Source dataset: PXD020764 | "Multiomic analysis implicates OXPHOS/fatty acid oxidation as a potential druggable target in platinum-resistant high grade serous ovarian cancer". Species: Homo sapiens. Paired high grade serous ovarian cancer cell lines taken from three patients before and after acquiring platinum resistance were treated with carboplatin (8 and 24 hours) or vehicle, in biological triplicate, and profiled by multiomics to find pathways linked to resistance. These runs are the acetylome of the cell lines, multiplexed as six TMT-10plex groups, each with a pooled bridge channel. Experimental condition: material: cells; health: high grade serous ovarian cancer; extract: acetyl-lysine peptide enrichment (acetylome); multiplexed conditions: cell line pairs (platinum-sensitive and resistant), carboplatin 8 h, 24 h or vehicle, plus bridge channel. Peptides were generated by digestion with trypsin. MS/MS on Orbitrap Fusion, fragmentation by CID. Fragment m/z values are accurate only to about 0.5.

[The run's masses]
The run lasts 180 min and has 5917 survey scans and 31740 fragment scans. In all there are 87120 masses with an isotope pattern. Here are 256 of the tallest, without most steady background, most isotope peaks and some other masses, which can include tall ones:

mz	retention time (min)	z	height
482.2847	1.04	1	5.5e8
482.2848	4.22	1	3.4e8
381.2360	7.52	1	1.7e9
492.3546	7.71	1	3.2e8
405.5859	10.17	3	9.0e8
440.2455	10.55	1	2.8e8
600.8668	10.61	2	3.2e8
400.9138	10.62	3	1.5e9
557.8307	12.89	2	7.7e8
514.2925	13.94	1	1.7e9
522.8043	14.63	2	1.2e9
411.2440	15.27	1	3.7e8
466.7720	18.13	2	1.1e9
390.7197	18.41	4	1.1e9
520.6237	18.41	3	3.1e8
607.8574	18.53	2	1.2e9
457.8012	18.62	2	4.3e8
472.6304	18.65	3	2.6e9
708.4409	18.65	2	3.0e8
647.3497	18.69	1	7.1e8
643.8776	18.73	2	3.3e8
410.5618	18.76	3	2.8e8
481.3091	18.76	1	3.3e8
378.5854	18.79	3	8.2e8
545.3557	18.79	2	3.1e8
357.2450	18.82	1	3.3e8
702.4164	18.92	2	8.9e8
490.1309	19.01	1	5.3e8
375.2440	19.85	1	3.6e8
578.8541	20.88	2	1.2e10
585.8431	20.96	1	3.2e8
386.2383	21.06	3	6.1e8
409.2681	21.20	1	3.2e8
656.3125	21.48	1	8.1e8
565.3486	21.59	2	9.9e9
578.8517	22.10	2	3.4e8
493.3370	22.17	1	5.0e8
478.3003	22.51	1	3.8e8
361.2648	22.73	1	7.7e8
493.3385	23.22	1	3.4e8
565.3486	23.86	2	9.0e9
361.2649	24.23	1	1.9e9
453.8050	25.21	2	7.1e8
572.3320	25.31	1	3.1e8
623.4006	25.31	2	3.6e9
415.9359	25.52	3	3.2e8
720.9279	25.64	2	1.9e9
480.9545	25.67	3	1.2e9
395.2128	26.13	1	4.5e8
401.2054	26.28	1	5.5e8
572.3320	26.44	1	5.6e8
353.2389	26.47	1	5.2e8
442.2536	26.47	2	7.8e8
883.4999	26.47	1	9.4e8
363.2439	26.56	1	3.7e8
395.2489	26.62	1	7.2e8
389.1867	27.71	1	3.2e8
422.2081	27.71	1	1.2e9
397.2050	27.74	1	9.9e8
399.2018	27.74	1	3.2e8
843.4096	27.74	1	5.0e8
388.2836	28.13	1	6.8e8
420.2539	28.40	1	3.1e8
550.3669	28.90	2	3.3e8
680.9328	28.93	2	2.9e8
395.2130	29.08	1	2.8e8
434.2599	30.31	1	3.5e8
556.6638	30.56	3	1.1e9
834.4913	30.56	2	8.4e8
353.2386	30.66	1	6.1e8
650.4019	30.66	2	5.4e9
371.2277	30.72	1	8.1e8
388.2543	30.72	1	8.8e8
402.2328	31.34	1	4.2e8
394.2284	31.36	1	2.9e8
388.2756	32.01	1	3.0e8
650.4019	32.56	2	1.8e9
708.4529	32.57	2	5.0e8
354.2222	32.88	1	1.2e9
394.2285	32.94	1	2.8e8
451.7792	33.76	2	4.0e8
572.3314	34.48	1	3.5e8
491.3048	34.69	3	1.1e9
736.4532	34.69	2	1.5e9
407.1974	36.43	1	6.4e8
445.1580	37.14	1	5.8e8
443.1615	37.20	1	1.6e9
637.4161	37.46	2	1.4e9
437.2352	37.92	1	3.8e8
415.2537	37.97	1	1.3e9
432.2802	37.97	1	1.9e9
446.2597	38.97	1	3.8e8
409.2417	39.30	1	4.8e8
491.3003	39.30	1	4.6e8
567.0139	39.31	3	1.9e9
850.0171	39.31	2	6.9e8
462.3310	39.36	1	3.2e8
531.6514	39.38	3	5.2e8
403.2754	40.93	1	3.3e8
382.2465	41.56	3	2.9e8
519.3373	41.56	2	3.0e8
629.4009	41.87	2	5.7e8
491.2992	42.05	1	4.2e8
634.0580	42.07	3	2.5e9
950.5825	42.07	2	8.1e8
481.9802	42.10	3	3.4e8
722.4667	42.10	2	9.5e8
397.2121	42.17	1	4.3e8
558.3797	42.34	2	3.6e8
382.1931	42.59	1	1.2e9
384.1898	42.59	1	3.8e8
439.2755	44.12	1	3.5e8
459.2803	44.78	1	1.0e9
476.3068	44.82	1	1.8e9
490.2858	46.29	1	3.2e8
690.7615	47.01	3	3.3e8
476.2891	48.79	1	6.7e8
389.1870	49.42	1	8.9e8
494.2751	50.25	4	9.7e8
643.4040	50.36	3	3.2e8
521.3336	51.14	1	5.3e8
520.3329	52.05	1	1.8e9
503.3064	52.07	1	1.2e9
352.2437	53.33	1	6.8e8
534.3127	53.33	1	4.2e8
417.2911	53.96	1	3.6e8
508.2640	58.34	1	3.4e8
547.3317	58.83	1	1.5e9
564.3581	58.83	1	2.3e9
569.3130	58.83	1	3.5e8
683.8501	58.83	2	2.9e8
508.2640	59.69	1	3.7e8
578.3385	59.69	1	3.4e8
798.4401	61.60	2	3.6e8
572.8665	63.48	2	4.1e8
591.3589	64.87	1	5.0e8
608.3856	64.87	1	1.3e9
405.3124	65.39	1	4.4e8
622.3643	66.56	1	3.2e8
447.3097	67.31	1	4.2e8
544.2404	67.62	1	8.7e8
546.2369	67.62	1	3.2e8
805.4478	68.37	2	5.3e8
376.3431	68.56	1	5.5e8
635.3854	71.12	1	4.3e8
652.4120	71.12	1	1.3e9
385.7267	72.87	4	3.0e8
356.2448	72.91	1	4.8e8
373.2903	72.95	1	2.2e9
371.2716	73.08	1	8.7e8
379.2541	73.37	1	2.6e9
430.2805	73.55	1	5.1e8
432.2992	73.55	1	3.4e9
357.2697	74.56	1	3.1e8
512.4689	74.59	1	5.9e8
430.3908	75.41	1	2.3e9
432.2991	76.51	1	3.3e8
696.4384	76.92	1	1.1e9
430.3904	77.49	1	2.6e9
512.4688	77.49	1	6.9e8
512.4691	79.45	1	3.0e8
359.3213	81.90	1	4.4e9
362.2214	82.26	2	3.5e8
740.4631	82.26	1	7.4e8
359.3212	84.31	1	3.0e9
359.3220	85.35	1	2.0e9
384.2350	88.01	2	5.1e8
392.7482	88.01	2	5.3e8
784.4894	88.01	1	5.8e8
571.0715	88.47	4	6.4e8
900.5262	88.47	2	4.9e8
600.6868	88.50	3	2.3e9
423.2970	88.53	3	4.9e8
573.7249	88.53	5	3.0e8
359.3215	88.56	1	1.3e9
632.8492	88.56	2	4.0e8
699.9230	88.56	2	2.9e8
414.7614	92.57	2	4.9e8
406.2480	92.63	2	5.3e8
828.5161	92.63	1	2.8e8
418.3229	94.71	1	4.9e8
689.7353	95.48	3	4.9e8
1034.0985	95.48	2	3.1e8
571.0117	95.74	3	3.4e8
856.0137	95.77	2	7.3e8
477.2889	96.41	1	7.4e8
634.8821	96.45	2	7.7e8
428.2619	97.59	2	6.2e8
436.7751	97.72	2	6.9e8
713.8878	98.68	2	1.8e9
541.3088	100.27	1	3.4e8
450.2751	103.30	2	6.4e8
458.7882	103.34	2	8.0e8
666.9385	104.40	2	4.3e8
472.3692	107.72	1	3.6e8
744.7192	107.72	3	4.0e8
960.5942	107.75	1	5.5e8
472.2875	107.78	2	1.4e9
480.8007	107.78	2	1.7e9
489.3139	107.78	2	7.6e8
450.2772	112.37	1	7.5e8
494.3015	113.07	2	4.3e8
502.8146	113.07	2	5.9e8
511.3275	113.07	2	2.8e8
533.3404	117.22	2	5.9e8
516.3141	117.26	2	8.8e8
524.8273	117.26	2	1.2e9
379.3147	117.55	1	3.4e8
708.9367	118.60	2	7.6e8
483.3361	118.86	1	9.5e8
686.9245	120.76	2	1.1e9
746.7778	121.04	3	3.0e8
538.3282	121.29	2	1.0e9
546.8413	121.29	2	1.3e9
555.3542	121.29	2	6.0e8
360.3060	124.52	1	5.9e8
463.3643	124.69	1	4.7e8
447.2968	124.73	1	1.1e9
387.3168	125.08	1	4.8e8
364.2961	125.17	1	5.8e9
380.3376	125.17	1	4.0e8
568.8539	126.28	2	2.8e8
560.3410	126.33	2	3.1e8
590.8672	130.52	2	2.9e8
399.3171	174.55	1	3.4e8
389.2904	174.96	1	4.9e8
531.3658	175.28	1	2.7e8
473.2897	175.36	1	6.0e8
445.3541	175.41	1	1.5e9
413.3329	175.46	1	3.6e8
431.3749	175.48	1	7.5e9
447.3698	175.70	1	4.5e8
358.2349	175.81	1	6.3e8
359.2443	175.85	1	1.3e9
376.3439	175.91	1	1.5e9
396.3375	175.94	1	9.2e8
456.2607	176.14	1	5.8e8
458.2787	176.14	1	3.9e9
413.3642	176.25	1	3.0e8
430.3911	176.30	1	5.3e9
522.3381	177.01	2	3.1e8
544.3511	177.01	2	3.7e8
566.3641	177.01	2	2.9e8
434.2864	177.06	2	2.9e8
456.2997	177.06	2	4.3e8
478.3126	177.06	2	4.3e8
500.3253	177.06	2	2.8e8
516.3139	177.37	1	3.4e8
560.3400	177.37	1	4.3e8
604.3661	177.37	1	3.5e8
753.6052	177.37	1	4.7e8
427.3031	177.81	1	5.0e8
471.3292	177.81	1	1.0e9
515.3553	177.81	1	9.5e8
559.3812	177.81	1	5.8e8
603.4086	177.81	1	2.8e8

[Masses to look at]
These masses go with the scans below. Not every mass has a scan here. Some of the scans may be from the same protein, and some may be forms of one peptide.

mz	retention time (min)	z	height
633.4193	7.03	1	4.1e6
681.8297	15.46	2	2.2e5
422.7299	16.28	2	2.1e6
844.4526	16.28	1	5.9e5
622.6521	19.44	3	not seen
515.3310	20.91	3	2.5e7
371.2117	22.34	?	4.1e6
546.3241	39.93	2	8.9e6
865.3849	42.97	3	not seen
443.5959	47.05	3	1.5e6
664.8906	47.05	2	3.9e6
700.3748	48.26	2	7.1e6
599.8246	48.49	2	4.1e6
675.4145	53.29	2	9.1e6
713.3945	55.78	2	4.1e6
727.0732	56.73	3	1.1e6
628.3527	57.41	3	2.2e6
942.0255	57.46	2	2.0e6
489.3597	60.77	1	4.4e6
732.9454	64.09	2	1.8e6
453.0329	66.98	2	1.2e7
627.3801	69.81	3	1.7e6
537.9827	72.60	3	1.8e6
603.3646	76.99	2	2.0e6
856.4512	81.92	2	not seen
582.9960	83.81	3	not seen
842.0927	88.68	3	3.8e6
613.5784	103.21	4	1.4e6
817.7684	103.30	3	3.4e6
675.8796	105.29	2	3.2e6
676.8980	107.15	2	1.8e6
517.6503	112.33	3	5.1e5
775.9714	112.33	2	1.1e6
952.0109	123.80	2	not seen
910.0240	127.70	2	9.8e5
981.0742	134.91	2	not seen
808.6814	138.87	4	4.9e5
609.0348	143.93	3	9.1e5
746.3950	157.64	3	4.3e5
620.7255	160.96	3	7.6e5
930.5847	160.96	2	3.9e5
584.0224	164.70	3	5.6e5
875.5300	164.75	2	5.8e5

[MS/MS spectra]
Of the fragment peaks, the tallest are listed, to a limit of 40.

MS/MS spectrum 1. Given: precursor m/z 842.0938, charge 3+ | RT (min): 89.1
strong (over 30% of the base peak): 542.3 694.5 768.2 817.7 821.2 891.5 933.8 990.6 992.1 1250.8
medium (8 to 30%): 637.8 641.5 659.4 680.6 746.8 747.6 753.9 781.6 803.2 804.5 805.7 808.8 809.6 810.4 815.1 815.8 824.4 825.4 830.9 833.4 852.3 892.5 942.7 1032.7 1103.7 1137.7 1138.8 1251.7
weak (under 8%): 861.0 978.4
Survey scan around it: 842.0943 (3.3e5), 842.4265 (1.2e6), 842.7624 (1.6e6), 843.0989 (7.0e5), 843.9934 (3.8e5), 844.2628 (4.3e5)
Sequences that fit:
  (+229.16)-TSAK(+42.01)EEDAFHFVSYVPVNGR, 0.99
Protein: Ubiquitin carboxyl-terminal hydrolase isozyme L5 (UCHL5, Q9Y5K5)
What each peak is:
  542.3 y5+
  637.8 y11++
  641.5 y6+
  659.4 b4+
  694.5 b10++
  768.2 b11++
  804.5 y7+
  817.7 b12++
  861.0 b13++
  891.5 y8+
  892.5 y8+ isotope
  933.8 y16++
  942.7 b14++
  990.6 y9+
  992.1 b15++
  1103.7 b8+
  1137.7 y10+
  1138.8 y10+ isotope
  1250.8 b9+
  1251.7 b9+ isotope

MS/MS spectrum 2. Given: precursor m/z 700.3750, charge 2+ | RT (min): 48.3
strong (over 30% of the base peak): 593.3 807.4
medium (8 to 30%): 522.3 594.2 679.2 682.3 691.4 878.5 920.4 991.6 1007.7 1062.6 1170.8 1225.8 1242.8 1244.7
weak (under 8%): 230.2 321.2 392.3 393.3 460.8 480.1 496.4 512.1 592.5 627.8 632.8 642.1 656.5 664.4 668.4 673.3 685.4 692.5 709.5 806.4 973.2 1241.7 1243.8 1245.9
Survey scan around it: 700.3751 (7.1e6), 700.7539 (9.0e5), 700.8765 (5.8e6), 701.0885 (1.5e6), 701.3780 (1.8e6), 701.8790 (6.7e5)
Sequences that fit:
  (+229.16)-YEK(+42.01)DIAAYR, 0.99
Protein: High mobility group protein B1 (HMGB1, P09429) (or a close relative)
What each peak is:
  321.2 y2-NH3+
  392.3 y3-NH3+
  393.3 b1+
  522.3 b2+
  593.3 y5+
  594.2 y5+ isotope
  664.4 a3+
  807.4 b4+
  878.5 y7+
  920.4 b5+
  991.6 b6+
  1007.7 y8+
  1062.6 b7+
  1225.8 b8+

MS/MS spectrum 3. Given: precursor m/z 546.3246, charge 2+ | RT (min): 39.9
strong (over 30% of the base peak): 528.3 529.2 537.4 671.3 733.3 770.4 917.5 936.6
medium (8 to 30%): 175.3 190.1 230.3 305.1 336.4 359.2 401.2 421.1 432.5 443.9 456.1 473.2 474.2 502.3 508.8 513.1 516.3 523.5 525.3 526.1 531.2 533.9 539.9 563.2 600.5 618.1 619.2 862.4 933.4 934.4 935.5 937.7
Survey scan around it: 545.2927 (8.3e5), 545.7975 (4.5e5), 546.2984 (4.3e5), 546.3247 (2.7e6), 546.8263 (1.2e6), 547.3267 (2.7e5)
Sequences that fit:
  (+229.16)-EK(+42.01)AAVFR, 0.99
Protein: Aminoacyl tRNA synthase complex-interacting multifunctional protein 2 (AIMP2, Q13155)
What each peak is:
  305.1 y2-NH3+
  359.2 b1+
  421.1 y3+
  537.4 p-H2O++
  563.2 y5+
  671.3 b4+
  733.3 y6+
  770.4 b5+
  917.5 b6+

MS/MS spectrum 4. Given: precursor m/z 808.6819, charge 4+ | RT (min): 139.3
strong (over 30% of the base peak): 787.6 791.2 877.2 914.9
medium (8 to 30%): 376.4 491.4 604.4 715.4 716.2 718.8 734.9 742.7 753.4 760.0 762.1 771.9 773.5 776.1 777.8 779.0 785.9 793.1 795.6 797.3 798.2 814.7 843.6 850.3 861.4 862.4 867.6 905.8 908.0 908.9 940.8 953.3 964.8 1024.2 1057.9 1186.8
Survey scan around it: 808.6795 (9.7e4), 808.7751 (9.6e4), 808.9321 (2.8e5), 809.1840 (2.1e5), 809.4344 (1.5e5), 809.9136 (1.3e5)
Sequences that fit:
  (+229.16)-QDVTSTPC(+57.02)WIEIHLHGPLQWLDK(+229.16), 0.99
Protein: Mothers against decapentaplegic homolog 5 (SMAD5, Q99717) (or a close relative)
What each peak is:
  376.4 y1+
  491.4 y2+
  604.4 y3+
  791.2 y17+++
  843.6 y12++ or b6-H2O+
  861.4 b6+
  877.2 b20+++
  908.0 y13++
  914.9 b21+++ or y21-H2O+++
  964.8 y14++
  1024.2 b15++
  1057.9 y15++

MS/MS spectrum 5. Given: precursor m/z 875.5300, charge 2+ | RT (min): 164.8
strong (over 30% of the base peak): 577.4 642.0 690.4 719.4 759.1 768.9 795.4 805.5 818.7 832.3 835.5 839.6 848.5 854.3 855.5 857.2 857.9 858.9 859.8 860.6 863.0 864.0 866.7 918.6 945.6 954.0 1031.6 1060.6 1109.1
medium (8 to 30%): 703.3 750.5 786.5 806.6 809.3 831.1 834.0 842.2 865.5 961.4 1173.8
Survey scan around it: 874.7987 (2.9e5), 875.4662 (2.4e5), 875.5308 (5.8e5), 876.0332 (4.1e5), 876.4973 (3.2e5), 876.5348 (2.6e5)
Sequences that fit:
  (+229.16)-SFLLDLLNATGK(+229.16), 0.90
Protein: ATP-dependent RNA helicase DDX3X (DDX3X, O00571)
What each peak is:
  577.4 b3+
  690.4 b4+
  719.4 y5+
  805.5 b5+
  806.6 b5+ isotope
  832.3 y6+
  866.7 p-H2O++
  945.6 y7+
  1031.6 b7+
  1060.6 y8+
  1173.8 y9+

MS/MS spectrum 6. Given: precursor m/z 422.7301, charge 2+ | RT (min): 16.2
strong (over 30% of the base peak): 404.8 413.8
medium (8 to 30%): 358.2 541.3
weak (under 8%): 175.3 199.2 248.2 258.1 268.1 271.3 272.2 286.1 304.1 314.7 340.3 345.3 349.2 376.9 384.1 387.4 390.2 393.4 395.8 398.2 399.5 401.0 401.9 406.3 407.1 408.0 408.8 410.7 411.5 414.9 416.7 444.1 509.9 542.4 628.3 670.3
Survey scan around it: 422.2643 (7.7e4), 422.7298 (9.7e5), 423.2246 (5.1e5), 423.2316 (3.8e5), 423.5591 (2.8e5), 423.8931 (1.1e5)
Sequences that fit:
  (+42.01)-SSSPVK(+42.01)R, 0.99
Protein: Transaldolase (TALDO1, P37837)
What each peak is:
  175.3 y1+
  271.3 y4++
  286.1 b3-H2O+
  304.1 b3+
  314.7 y5++
  358.2 y6++
  401.0 b4+
  413.8 p-H2O++
  541.3 y4+
  542.4 y4+ isotope
  628.3 y5+
  670.3 b6+

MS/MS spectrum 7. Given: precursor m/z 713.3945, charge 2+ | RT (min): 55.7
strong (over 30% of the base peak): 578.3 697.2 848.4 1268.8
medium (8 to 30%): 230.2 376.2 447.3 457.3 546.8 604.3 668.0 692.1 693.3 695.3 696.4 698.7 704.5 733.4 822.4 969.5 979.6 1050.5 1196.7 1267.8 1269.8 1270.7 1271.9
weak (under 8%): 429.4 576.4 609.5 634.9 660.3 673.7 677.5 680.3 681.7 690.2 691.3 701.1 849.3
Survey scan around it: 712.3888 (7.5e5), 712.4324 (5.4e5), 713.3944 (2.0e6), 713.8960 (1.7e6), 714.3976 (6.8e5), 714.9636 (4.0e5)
Sequences that fit:
  (+229.16)-GK(+42.01)FEDMAK(+229.16), 0.99
Protein: High mobility group protein B1 (HMGB1, P09429) (or a close relative)
What each peak is:
  376.2 y1+
  447.3 y2+
  457.3 b2+
  576.4 a3+
  578.3 y3+
  604.3 b3+
  693.3 y4+
  704.5 p-H2O++
  733.4 b4+
  822.4 y5+
  848.4 b5+
  849.3 b5+ isotope
  969.5 y6+
  979.6 b6+
  1050.5 b7+

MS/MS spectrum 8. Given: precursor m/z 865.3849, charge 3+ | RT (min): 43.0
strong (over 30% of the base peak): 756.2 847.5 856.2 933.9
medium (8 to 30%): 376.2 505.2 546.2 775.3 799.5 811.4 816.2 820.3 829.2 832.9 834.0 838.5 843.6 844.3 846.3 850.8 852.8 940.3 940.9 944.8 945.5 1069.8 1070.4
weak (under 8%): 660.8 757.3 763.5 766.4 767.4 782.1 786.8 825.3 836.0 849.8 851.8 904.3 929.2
Sequences that fit:
  (+229.16)-DEPEVEEEEEEEEEEEK(+229.16), 0.90
Protein: Kanadaptin (SLC4A1AP, Q9BWU0)
What each peak is:
  376.2 y1+
  505.2 y2+
  763.5 y4+
  799.5 b5+

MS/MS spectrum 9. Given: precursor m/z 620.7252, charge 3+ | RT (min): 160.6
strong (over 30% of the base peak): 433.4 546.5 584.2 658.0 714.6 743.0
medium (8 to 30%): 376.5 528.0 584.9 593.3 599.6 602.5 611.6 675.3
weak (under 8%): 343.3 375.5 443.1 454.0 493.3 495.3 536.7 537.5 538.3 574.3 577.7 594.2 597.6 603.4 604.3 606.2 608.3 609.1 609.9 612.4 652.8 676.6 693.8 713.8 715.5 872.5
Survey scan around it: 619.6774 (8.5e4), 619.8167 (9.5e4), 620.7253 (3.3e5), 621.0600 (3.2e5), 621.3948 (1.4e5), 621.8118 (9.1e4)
Sequences that fit:
  (+229.16)-IPGIYVLSLEIGK(+229.16), 0.99
Protein: Palmitoyl-protein thioesterase 1 (PPT1, P50897)
What each peak is:
  343.3 b1+
  376.5 y1+
  433.4 y2+
  528.0 b8-H2O++
  546.5 y3+
  593.3 b9++
  658.0 b10++
  675.3 y4+
  714.6 b11++
  743.0 b12++
  872.5 b6+

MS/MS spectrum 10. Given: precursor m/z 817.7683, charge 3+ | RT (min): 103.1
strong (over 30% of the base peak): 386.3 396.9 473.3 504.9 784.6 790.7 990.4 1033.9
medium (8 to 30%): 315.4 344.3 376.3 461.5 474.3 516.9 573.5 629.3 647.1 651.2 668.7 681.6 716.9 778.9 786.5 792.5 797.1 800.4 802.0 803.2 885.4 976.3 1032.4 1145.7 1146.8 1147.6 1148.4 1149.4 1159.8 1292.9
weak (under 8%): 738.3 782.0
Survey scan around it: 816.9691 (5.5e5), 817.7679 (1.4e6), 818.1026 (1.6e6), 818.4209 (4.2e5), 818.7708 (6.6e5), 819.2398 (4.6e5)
Sequences that fit:
  (+229.16)-RPPSAFFLFC(+47.98)SEYRPK(+229.16), 0.85
Protein: High mobility group protein B1 (HMGB1, P09429)
What each peak is:
  315.4 y3++
  376.3 y1+
  386.3 b1+
  396.9 y4++
  461.5 y5++
  473.3 y2+
  474.3 y2+ isotope
  504.9 y6++
  516.9 b7++
  573.5 b8++
  629.3 y3+
  647.1 b9++
  738.3 b5+
  792.5 y4+
  885.4 b6+
  990.4 b14++
  1032.4 b7+
  1033.9 y15++
  1145.7 b8+
  1146.8 b8+ isotope
  1159.8 y7+
  1292.9 b9+

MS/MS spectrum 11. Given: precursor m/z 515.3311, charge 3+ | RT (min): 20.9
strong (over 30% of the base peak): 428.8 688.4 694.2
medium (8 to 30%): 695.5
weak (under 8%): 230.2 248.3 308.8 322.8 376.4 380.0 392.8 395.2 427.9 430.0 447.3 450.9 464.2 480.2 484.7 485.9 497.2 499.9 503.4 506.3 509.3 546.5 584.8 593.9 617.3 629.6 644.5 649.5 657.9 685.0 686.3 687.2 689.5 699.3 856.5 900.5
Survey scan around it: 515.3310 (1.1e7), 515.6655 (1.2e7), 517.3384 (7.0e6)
Sequences that fit:
  (+229.16)-GK(+229.16)PDAAK(+42.01)K(+229.16), 0.99
Protein: High mobility group protein B1 (HMGB1, P09429)
What each peak is:
  322.8 b2++
  376.4 y1+
  428.8 b4++
  464.2 b5++
  499.9 b6++
  546.5 y2+
  584.8 b7++
  617.3 y3+
  688.4 y4+
  689.5 y4+ isotope
  856.5 b4+
  900.5 y6+

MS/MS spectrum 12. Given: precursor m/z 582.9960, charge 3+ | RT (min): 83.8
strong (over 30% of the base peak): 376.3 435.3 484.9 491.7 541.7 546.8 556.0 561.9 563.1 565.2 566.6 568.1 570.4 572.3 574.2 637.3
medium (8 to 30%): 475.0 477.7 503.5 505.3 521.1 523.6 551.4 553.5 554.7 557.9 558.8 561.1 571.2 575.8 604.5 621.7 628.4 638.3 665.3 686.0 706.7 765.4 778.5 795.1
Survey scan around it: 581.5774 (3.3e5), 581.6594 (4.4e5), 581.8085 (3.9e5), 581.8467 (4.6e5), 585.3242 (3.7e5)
Sequences that fit:
  (+229.16)-HILLYLQPYDSR, 0.98
Protein: Protein DOP1B (DOP1B, Q9Y3R5)
What each peak is:
  435.3 b5++
  491.7 b6++
  556.0 b7++
  604.5 b8++
  637.3 y5+
  638.3 y5+ isotope
  686.0 b9++
  765.4 y6+

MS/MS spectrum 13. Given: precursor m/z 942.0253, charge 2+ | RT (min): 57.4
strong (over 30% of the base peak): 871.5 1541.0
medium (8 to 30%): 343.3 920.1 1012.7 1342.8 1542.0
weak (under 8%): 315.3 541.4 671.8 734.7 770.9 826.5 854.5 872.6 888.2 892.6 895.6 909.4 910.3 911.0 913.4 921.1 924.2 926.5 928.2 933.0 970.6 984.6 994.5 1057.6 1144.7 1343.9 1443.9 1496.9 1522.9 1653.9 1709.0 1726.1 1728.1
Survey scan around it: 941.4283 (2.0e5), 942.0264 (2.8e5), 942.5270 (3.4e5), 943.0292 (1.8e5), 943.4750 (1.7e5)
Sequences that fit:
  (+229.16)-LPTPTSSVPAQK(+42.01)TER, 0.99
Protein: WW domain-containing adapter protein with coiled-coil (WAC, Q9BTA9)
What each peak is:
  315.3 a1+
  343.3 b1+
  541.4 b3+
  671.8 y12++
  770.9 y14++
  826.5 b6+
  854.5 y7-NH3+
  871.5 y7+
  872.6 y7+ isotope
  895.6 b7-H2O+
  913.4 b7+
  933.0 p-H2O++
  970.6 y8+
  984.6 a8+
  994.5 b8-H2O+
  1012.7 b8+
  1057.6 y9+
  1144.7 y10+
  1342.8 y12+
  1343.9 y12+ isotope
  1443.9 y13+
  1522.9 y14-H2O+
  1541.0 y14+
  1542.0 y14+ isotope
  1709.0 b14+

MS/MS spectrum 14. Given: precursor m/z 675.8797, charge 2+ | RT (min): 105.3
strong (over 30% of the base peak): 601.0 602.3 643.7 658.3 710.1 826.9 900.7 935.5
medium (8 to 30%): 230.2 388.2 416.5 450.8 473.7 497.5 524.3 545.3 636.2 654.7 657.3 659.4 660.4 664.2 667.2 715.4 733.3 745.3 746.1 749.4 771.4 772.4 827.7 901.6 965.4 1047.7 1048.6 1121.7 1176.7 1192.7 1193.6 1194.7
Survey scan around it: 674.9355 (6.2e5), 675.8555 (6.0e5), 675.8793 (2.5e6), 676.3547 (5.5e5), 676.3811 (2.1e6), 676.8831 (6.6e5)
Sequences that fit:
  (+229.16)-WWIGYLQR, 0.99
Protein: Inactive ubiquitin thioesterase OTULINL (OTULINL, Q9NUU6)
What each peak is:
  388.2 a1+
  416.5 y3+ or b1+
  602.3 b2+
  636.2 y5+
  667.2 p-H2O++
  715.4 b3+
  749.4 y6+
  772.4 b4+
  935.5 y7+
  1048.6 b6+
  1176.7 b7+

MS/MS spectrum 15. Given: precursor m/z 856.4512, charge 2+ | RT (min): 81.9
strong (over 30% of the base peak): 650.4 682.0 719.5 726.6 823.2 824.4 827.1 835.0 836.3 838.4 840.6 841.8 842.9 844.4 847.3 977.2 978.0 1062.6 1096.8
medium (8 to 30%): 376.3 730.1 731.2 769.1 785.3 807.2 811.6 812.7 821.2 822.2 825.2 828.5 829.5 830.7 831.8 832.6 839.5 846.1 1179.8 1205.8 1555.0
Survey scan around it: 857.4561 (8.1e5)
Sequences that fit:
  (+229.16)-SYK(+42.01)PVFWSPSSR, 0.90
Protein: Isoleucine--tRNA ligase, mitochondrial (IARS2, Q9NSE4)
What each peak is:
  650.4 b3+
  719.5 y6+
  828.5 b5-H2O+
  847.3 p-H2O++
  1062.6 y9+
  1179.8 b7+

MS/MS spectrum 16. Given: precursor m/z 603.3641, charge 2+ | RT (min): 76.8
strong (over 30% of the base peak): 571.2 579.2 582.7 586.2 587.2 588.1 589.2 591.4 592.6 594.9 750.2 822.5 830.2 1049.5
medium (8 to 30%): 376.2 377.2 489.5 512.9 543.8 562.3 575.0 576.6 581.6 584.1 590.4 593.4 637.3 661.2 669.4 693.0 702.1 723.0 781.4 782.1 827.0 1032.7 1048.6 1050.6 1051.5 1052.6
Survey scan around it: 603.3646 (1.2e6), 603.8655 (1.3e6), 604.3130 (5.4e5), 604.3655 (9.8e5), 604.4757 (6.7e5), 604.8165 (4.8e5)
Sequences that fit: no reliable match

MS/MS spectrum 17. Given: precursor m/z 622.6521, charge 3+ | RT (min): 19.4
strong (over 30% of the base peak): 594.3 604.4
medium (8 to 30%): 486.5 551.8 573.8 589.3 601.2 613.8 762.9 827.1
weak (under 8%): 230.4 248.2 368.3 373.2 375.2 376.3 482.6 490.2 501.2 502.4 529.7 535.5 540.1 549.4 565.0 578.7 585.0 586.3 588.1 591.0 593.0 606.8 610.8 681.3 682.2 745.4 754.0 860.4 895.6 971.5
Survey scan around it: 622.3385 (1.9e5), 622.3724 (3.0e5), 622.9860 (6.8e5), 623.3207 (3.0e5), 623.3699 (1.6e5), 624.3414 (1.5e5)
Sequences that fit: none found

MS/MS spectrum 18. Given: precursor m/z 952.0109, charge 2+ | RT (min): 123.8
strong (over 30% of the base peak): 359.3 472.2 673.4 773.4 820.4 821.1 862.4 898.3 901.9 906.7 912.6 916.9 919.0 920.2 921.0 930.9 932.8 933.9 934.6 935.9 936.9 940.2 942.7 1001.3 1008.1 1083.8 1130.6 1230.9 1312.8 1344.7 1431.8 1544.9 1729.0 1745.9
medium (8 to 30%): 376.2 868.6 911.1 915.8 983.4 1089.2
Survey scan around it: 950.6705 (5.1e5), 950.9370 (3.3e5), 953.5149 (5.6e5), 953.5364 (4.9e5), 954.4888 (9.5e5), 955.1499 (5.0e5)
Sequences that fit:
  (+229.16)-ELSNFYFSIIK(+42.01)DR, 0.99
Protein: Isoleucine--tRNA ligase, mitochondrial (IARS2, Q9NSE4)
What each peak is:
  359.3 b1+
  472.2 b2+
  673.4 b4+
  773.4 y6+
  820.4 b5+
  942.7 p-H2O++
  983.4 b6+
  1083.8 y8+
  1130.6 b7+
  1230.9 y9+
  1312.8 b9-H2O+
  1344.7 y10+
  1431.8 y11+
  1544.9 y12+
  1729.0 b12+

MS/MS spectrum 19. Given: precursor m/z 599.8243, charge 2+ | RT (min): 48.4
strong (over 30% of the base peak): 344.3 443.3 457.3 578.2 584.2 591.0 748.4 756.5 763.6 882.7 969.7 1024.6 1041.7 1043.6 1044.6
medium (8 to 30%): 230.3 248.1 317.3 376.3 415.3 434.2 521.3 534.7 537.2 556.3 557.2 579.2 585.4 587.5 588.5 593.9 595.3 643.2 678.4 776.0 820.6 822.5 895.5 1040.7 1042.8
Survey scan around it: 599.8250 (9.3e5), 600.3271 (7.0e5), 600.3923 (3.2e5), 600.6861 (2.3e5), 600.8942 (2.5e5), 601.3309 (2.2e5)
Sequences that fit:
  (+229.16)-SGFGK(+42.01)FER, 0.99
Protein: ATP-dependent RNA helicase DDX3X (DDX3X, O00571)
What each peak is:
  317.3 b1+
  434.2 y3-NH3+
  521.3 b3+
  578.2 b4+
  591.0 p-H2O++
  678.4 y5+
  748.4 b5+
  882.7 y7+
  895.5 b6+
  1024.6 b7+

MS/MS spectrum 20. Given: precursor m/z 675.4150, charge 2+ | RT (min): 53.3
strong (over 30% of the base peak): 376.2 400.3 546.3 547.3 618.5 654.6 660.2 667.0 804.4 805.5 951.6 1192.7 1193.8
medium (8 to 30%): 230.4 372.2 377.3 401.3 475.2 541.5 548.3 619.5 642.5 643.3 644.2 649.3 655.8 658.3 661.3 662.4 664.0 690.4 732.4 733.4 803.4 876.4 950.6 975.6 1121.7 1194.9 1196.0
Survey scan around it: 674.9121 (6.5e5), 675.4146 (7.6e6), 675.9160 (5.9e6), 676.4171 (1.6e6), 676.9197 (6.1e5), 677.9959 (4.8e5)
Sequences that fit:
  (+229.16)-K(+42.01)FAADAVK(+229.16), 0.99
Protein: Transaldolase (TALDO1, P37837)
What each peak is:
  372.2 a1+
  376.2 y1+
  400.3 b1+
  401.3 b1+ isotope
  475.2 y2+
  546.3 y3+
  618.5 b3+
  619.5 b3+ isotope
  732.4 y5+
  803.4 y6+
  804.4 b5+
  950.6 y7+

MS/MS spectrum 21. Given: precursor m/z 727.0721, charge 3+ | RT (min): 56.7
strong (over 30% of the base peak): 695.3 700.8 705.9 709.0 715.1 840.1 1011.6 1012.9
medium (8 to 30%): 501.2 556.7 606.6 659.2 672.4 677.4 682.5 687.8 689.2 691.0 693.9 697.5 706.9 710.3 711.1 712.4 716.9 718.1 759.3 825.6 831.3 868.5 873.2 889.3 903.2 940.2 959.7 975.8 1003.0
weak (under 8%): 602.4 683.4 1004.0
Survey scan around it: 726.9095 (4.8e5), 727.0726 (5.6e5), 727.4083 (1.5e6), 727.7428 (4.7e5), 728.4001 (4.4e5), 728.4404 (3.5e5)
Sequences that fit:
  (+229.16)-AAEPGK(+42.01)LEQVRPQELSR, 0.90
Protein: Genetic suppressor element 1 (GSE1, Q14687)
What each peak is:
  501.2 b3+
  556.7 y9++
  602.4 b14+++
  712.4 y6-NH3+
  825.6 b6+
  840.1 y14++
  868.5 y7-NH3+
  903.2 b14++
  940.2 y16++
  959.7 b15++
  1003.0 b16++

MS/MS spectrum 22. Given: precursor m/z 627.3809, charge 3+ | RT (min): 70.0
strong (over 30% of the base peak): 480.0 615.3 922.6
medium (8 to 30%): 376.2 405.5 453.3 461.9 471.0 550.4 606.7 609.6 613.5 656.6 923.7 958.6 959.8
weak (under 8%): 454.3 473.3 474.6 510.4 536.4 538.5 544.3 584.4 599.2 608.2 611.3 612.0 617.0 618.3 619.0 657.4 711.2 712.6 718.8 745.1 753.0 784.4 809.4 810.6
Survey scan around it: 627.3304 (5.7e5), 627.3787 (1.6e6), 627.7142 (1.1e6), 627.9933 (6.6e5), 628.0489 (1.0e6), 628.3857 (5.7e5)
Sequences that fit:
  (+229.16)-TPGPGK(+42.01)LPPTLSSK(+229.16), 0.90
Protein: Kanadaptin (SLC4A1AP, Q9BWU0)
What each peak is:
  376.2 y1+
  405.5 b6++
  453.3 b7-NH3++ or b7-H2O++
  461.9 b7++
  471.0 y7-H2O++
  480.0 y7++
  510.4 b8++
  536.4 y8++
  550.4 y3+
  609.6 b10++
  753.0 b13++
  809.4 b6+
  922.6 b7+
  923.7 b7+ isotope
  958.6 y7+
  959.8 y7+ isotope

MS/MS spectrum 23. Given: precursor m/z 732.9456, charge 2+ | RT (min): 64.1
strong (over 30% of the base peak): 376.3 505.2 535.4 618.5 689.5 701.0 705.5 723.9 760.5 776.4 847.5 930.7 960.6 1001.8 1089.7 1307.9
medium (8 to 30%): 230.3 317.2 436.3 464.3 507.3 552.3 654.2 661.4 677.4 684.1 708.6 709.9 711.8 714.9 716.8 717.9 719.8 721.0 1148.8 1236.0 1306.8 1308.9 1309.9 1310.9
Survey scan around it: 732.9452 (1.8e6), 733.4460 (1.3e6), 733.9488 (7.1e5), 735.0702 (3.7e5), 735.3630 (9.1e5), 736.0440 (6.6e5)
Sequences that fit:
  (+229.16)-SFAK(+42.01)AAIEK(+229.16), 0.99
Protein: Isoleucine--tRNA ligase, mitochondrial (IARS2, Q9NSE4)
What each peak is:
  317.2 b1+
  376.3 y1+
  436.3 a2+
  464.3 b2+
  505.2 y2+
  507.3 a3+
  535.4 b3+
  618.5 y3+
  677.4 a4+
  689.5 y4+
  705.5 b4+
  723.9 p-H2O++
  760.5 y5+
  776.4 b5+
  847.5 b6+
  930.7 y6+
  960.6 b7+
  1001.8 y7+
  1089.7 b8+
  1148.8 y8+

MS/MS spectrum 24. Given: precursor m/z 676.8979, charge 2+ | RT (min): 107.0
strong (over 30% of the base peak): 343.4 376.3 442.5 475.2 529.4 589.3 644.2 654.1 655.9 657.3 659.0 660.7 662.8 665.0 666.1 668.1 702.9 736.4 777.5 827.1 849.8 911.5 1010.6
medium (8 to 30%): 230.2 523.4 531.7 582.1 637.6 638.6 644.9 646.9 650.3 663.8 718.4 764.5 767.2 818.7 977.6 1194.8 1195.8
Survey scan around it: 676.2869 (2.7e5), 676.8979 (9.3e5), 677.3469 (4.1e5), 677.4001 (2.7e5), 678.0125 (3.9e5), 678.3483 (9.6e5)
Sequences that fit:
  (+229.16)-LVFFLQSNR, 0.99
Protein: Kelch-like protein 26 (KLHL26, Q53HC5)
What each peak is:
  343.4 b1+
  376.3 y3+
  442.5 b2+
  589.3 b3+
  668.1 p-H2O++
  718.4 b4-H2O+
  736.4 b4+
  764.5 y6+
  849.8 b5+
  911.5 y7+
  977.6 b6+
  1010.6 y8+

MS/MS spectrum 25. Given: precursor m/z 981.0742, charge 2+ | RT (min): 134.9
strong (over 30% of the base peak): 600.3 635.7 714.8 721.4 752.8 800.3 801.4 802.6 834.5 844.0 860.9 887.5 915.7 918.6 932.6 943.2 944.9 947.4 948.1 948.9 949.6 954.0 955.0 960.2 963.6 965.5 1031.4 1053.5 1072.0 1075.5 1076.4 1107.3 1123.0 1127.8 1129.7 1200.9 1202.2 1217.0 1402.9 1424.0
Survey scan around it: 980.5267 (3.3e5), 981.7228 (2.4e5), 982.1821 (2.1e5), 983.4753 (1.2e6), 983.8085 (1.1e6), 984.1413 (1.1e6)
Sequences that fit:
  (+229.16)-TEVWGLVLLSEEK(+229.16), 0.99
Protein: WD repeat-containing protein 3 (WDR3, Q9UNX4)
What each peak is:
  721.4 y4+
  834.5 y5+
  915.7 b6+
  1127.8 b8+
  1217.0 y9+
  1402.9 y10+

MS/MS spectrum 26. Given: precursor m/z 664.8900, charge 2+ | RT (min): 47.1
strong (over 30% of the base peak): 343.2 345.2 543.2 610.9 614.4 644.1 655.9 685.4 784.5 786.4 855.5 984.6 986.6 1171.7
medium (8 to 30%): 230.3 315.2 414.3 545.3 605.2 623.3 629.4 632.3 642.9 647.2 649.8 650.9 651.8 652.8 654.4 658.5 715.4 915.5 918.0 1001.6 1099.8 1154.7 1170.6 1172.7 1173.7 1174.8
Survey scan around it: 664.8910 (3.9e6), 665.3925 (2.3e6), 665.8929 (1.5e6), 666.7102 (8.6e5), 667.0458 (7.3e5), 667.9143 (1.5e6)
Sequences that fit:
  (+229.16)-LAEAAVAEK(+42.01)R, 0.99
Protein: Integrator complex subunit 1 (INTS1, Q8N201)
What each peak is:
  315.2 a1+
  343.2 b1+
  345.2 y2+
  414.3 b2+
  543.2 b3+
  545.3 y4+
  614.4 b4+
  655.9 p-H2O++
  685.4 b5+
  715.4 y6+
  784.5 b6+
  786.4 y7+
  855.5 b7+
  915.5 y8+
  984.6 b8+
  986.6 y9+
  1154.7 b9+

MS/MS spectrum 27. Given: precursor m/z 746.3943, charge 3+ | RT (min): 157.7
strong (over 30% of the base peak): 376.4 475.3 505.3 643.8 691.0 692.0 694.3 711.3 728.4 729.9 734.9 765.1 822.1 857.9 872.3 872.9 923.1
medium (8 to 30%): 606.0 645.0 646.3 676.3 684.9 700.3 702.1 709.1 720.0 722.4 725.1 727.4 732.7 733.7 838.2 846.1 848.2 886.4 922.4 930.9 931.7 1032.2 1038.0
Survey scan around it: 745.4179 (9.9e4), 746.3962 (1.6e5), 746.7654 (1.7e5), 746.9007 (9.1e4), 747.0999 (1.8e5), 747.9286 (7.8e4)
Sequences that fit:
  (+229.16)-DTDIIVWDVINESGLYR, 0.60
Protein: WD repeat-containing protein 3 (WDR3, Q9UNX4), if the peptide is right
What each peak is:
  643.8 b9++
  676.3 y11++
  700.3 b10++
  822.1 b12++
  838.2 y7+
  886.4 b6+
  1032.2 b16++

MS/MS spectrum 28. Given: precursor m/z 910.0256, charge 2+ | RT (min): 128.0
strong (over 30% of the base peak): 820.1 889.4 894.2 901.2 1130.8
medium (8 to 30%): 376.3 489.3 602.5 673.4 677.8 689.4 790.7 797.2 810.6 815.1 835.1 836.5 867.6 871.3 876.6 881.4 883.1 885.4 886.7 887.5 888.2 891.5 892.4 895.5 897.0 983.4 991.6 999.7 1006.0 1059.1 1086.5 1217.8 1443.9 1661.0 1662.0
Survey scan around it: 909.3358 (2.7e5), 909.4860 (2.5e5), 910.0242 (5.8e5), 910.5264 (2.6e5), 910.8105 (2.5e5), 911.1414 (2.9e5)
Against scan 18, the neutral mass is about 83.97 Da lighter. Shared peaks include scan 18's b4+ and b6+. Moved by the same mass: that scan's y6+ to 689.4 (y4+ here), y8+ to 999.7 (y6+ here).
Sequences that fit:
  (+229.16)-ELSNFYFSIIK(+229.16), 0.99
Protein: Isoleucine--tRNA ligase, mitochondrial (IARS2, Q9NSE4)
What each peak is:
  376.3 y1+
  489.3 y2+
  602.5 y3+
  673.4 b4+
  689.4 y4+
  836.5 y5+
  901.2 p-H2O++
  983.4 b6+
  999.7 y6+

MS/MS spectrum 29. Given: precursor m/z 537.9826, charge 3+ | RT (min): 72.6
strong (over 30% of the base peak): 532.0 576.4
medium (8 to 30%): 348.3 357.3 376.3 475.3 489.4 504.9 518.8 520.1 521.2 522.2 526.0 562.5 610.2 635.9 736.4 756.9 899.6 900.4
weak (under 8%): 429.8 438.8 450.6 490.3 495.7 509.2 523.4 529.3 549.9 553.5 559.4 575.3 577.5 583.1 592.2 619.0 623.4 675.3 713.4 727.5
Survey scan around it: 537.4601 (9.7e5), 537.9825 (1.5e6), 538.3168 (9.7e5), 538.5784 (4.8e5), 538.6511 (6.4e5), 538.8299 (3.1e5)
Sequences that fit:
  (+229.16)-MVYIYHSLK(+229.16), 0.99
Protein: Ribosomal oxygenase 2 (RIOX2, Q8IUF8)
What each peak is:
  348.3 y4-H2O++
  357.3 y4++
  376.3 y1+
  429.8 y5-H2O++
  438.8 y5++
  489.4 y2+
  490.3 y2+ isotope
  518.8 b6++
  532.0 p-H2O+++
  559.4 y3-NH3+
  562.5 b7++
  576.4 y3+
  577.5 y3+ isotope
  619.0 b8++
  623.4 b3+
  713.4 y4+
  736.4 b4+
  899.6 b5+
  900.4 b5+ isotope

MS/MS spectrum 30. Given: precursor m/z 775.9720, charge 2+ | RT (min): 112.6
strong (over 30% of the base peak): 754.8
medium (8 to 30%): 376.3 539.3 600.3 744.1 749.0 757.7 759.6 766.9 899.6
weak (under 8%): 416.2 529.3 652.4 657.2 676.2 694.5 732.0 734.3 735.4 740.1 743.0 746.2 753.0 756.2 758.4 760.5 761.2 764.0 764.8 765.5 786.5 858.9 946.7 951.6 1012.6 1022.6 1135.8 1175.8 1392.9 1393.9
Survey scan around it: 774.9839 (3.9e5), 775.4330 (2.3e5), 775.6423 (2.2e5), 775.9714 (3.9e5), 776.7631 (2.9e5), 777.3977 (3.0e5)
Sequences that fit:
  (+229.16)-GELAWIIYK(+229.16), 0.99
Protein: U3 small nucleolar RNA-associated protein 6 homolog (UTP6, Q9NYH9)
What each peak is:
  376.3 y1+
  416.2 b2+
  529.3 b3+
  539.3 y2+
  600.3 b4+
  652.4 y3+
  758.4 a5+
  766.9 p-H2O++
  786.5 b5+
  899.6 b6+
  951.6 y5+
  1012.6 b7+
  1022.6 y6+
  1135.8 y7+
  1175.8 b8+

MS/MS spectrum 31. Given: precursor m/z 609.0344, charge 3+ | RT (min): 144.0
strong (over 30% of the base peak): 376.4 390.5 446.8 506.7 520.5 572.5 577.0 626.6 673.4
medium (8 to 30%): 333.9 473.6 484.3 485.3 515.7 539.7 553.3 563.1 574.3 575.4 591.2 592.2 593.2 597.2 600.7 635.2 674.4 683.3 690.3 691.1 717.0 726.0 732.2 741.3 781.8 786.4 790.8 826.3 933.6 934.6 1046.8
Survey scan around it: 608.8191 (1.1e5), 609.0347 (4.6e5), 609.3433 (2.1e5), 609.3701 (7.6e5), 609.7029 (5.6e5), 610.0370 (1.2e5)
Sequences that fit:
  (+229.16)-GEHLLLFLVQTVAR, 0.99
Protein: E3 ubiquitin-protein ligase UBR5 (UBR5, O95071)
What each peak is:
  333.9 b4++
  390.5 b5++
  446.8 b6++
  520.5 b7++
  553.3 b3+
  574.3 y5+
  575.4 y5+ isotope
  577.0 b8++
  626.6 b9++
  673.4 y6+
  674.4 y6+ isotope
  690.3 b10++
  741.3 b11++
  786.4 y7+
  790.8 b12++
  826.3 b13++
  933.6 y8+
  934.6 y8+ isotope
  1046.8 y9+

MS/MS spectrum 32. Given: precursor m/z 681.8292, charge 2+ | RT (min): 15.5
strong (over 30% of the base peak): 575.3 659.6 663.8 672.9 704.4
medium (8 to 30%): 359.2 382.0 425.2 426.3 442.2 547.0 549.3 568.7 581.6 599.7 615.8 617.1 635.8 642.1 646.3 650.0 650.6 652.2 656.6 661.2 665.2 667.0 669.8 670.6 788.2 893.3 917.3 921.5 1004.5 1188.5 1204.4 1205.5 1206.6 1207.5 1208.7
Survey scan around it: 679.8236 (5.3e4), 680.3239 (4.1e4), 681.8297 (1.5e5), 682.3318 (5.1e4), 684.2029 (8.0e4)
Sequences that fit:
  (+229.16)-ESEEGC(+57.02)PK(+42.01)R, 0.99
Protein: 17S U2 SnRNP complex component HTATSF1 (HTATSF1, O43719)
What each peak is:
  359.2 b1+
  425.2 y3-NH3+
  442.2 y3+
  575.3 b3+
  659.6 y5+
  672.9 p-H2O++
  704.4 b4+
  788.2 y6+
  917.3 y7+
  921.5 b6+
  1004.5 y8+
  1188.5 b8+

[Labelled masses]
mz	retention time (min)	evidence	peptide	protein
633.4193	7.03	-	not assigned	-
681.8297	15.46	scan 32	(+229.16)-ESEEGC(+57.02)PK(+42.01)R	HTATSF1
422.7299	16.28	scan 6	(+42.01)-SSSPVK(+42.01)R	TALDO1
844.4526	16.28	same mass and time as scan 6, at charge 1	(+42.01)-SSSPVK(+42.01)R	TALDO1
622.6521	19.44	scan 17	not assigned	-
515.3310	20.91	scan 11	(+229.16)-GK(+229.16)PDAAK(+42.01)K(+229.16)	HMGB1
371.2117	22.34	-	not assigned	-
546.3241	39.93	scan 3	(+229.16)-EK(+42.01)AAVFR	AIMP2
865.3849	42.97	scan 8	(+229.16)-DEPEVEEEEEEEEEEEK(+229.16)	SLC4A1AP
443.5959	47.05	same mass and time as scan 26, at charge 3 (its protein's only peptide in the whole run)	(+229.16)-LAEAAVAEK(+42.01)R	INTS1 (rests on one peptide)
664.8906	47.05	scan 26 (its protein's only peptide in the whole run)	(+229.16)-LAEAAVAEK(+42.01)R	INTS1 (rests on one peptide)
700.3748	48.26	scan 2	(+229.16)-YEK(+42.01)DIAAYR	HMGB1 (or a close relative)
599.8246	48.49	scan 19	(+229.16)-SGFGK(+42.01)FER	DDX3X
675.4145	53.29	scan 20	(+229.16)-K(+42.01)FAADAVK(+229.16)	TALDO1
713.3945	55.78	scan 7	(+229.16)-GK(+42.01)FEDMAK(+229.16)	HMGB1 (or a close relative)
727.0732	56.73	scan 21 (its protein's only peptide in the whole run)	(+229.16)-AAEPGK(+42.01)LEQVRPQELSR	GSE1 (rests on one peptide)
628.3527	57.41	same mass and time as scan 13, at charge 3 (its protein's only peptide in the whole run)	(+229.16)-LPTPTSSVPAQK(+42.01)TER	WAC (rests on one peptide)
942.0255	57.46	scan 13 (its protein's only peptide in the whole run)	(+229.16)-LPTPTSSVPAQK(+42.01)TER	WAC (rests on one peptide)
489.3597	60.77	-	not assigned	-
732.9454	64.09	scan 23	(+229.16)-SFAK(+42.01)AAIEK(+229.16)	IARS2
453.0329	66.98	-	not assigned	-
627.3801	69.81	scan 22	(+229.16)-TPGPGK(+42.01)LPPTLSSK(+229.16)	SLC4A1AP
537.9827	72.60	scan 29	(+229.16)-MVYIYHSLK(+229.16)	RIOX2
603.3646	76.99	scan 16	not assigned	-
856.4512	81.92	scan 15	(+229.16)-SYK(+42.01)PVFWSPSSR	IARS2
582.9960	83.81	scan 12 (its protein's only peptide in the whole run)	(+229.16)-HILLYLQPYDSR	DOP1B (rests on one peptide)
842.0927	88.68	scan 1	(+229.16)-TSAK(+42.01)EEDAFHFVSYVPVNGR	UCHL5
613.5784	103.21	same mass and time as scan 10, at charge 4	(+229.16)-RPPSAFFLFC(+47.98)SEYRPK(+229.16)	HMGB1
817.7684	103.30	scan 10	(+229.16)-RPPSAFFLFC(+47.98)SEYRPK(+229.16)	HMGB1
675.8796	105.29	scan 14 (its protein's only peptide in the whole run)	(+229.16)-WWIGYLQR	OTULINL (rests on one peptide)
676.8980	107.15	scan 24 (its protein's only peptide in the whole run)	(+229.16)-LVFFLQSNR	KLHL26 (rests on one peptide)
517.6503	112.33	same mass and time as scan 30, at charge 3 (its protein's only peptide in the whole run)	(+229.16)-GELAWIIYK(+229.16)	UTP6 (rests on one peptide)
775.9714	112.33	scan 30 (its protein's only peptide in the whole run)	(+229.16)-GELAWIIYK(+229.16)	UTP6 (rests on one peptide)
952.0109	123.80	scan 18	(+229.16)-ELSNFYFSIIK(+42.01)DR	IARS2
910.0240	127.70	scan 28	(+229.16)-ELSNFYFSIIK(+229.16)	IARS2
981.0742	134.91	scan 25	(+229.16)-TEVWGLVLLSEEK(+229.16)	WDR3
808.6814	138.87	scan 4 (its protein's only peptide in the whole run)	(+229.16)-QDVTSTPC(+57.02)WIEIHLHGPLQWLDK(+229.16)	SMAD5 (or a close relative) (rests on one peptide)
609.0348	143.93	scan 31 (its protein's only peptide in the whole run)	(+229.16)-GEHLLLFLVQTVAR	UBR5 (rests on one peptide)
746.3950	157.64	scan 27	(+229.16)-DTDIIVWDVINESGLYR (uncertain)	WDR3, if the peptide is right
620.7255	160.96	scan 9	(+229.16)-IPGIYVLSLEIGK(+229.16)	PPT1
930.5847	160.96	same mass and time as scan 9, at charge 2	(+229.16)-IPGIYVLSLEIGK(+229.16)	PPT1
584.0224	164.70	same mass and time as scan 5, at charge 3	(+229.16)-SFLLDLLNATGK(+229.16)	DDX3X
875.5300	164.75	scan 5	(+229.16)-SFLLDLLNATGK(+229.16)	DDX3X

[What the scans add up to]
- Scans 2, 7, 10 and 11: 4 peptides of High mobility group protein B1 (HMGB1, P09429). These scans cover residues 58-65, 97-112, 155-163 and 166-173 of its 215 residues. 2 of the peptides could also come from a close relative.
- Scans 5 and 19: 2 peptides of ATP-dependent RNA helicase DDX3X (DDX3X, O00571). These scans cover residues 114-121 and 429-440 of its 662 residues.
- Scans 6 and 20: 2 peptides of Transaldolase (TALDO1, P37837). These scans cover residues 2-8 and 314-321 of its 337 residues.
- Scans 8 and 22: 2 peptides of Kanadaptin (SLC4A1AP, Q9BWU0). These scans cover residues 589-605 and 698-711 of its 742 residues.
- Scans 15, 18, 23 and 28: 4 peptides of Isoleucine--tRNA ligase, mitochondrial (IARS2, Q9NSE4). These scans cover residues 186-194, 239-250 and 793-805 of its 1012 residues.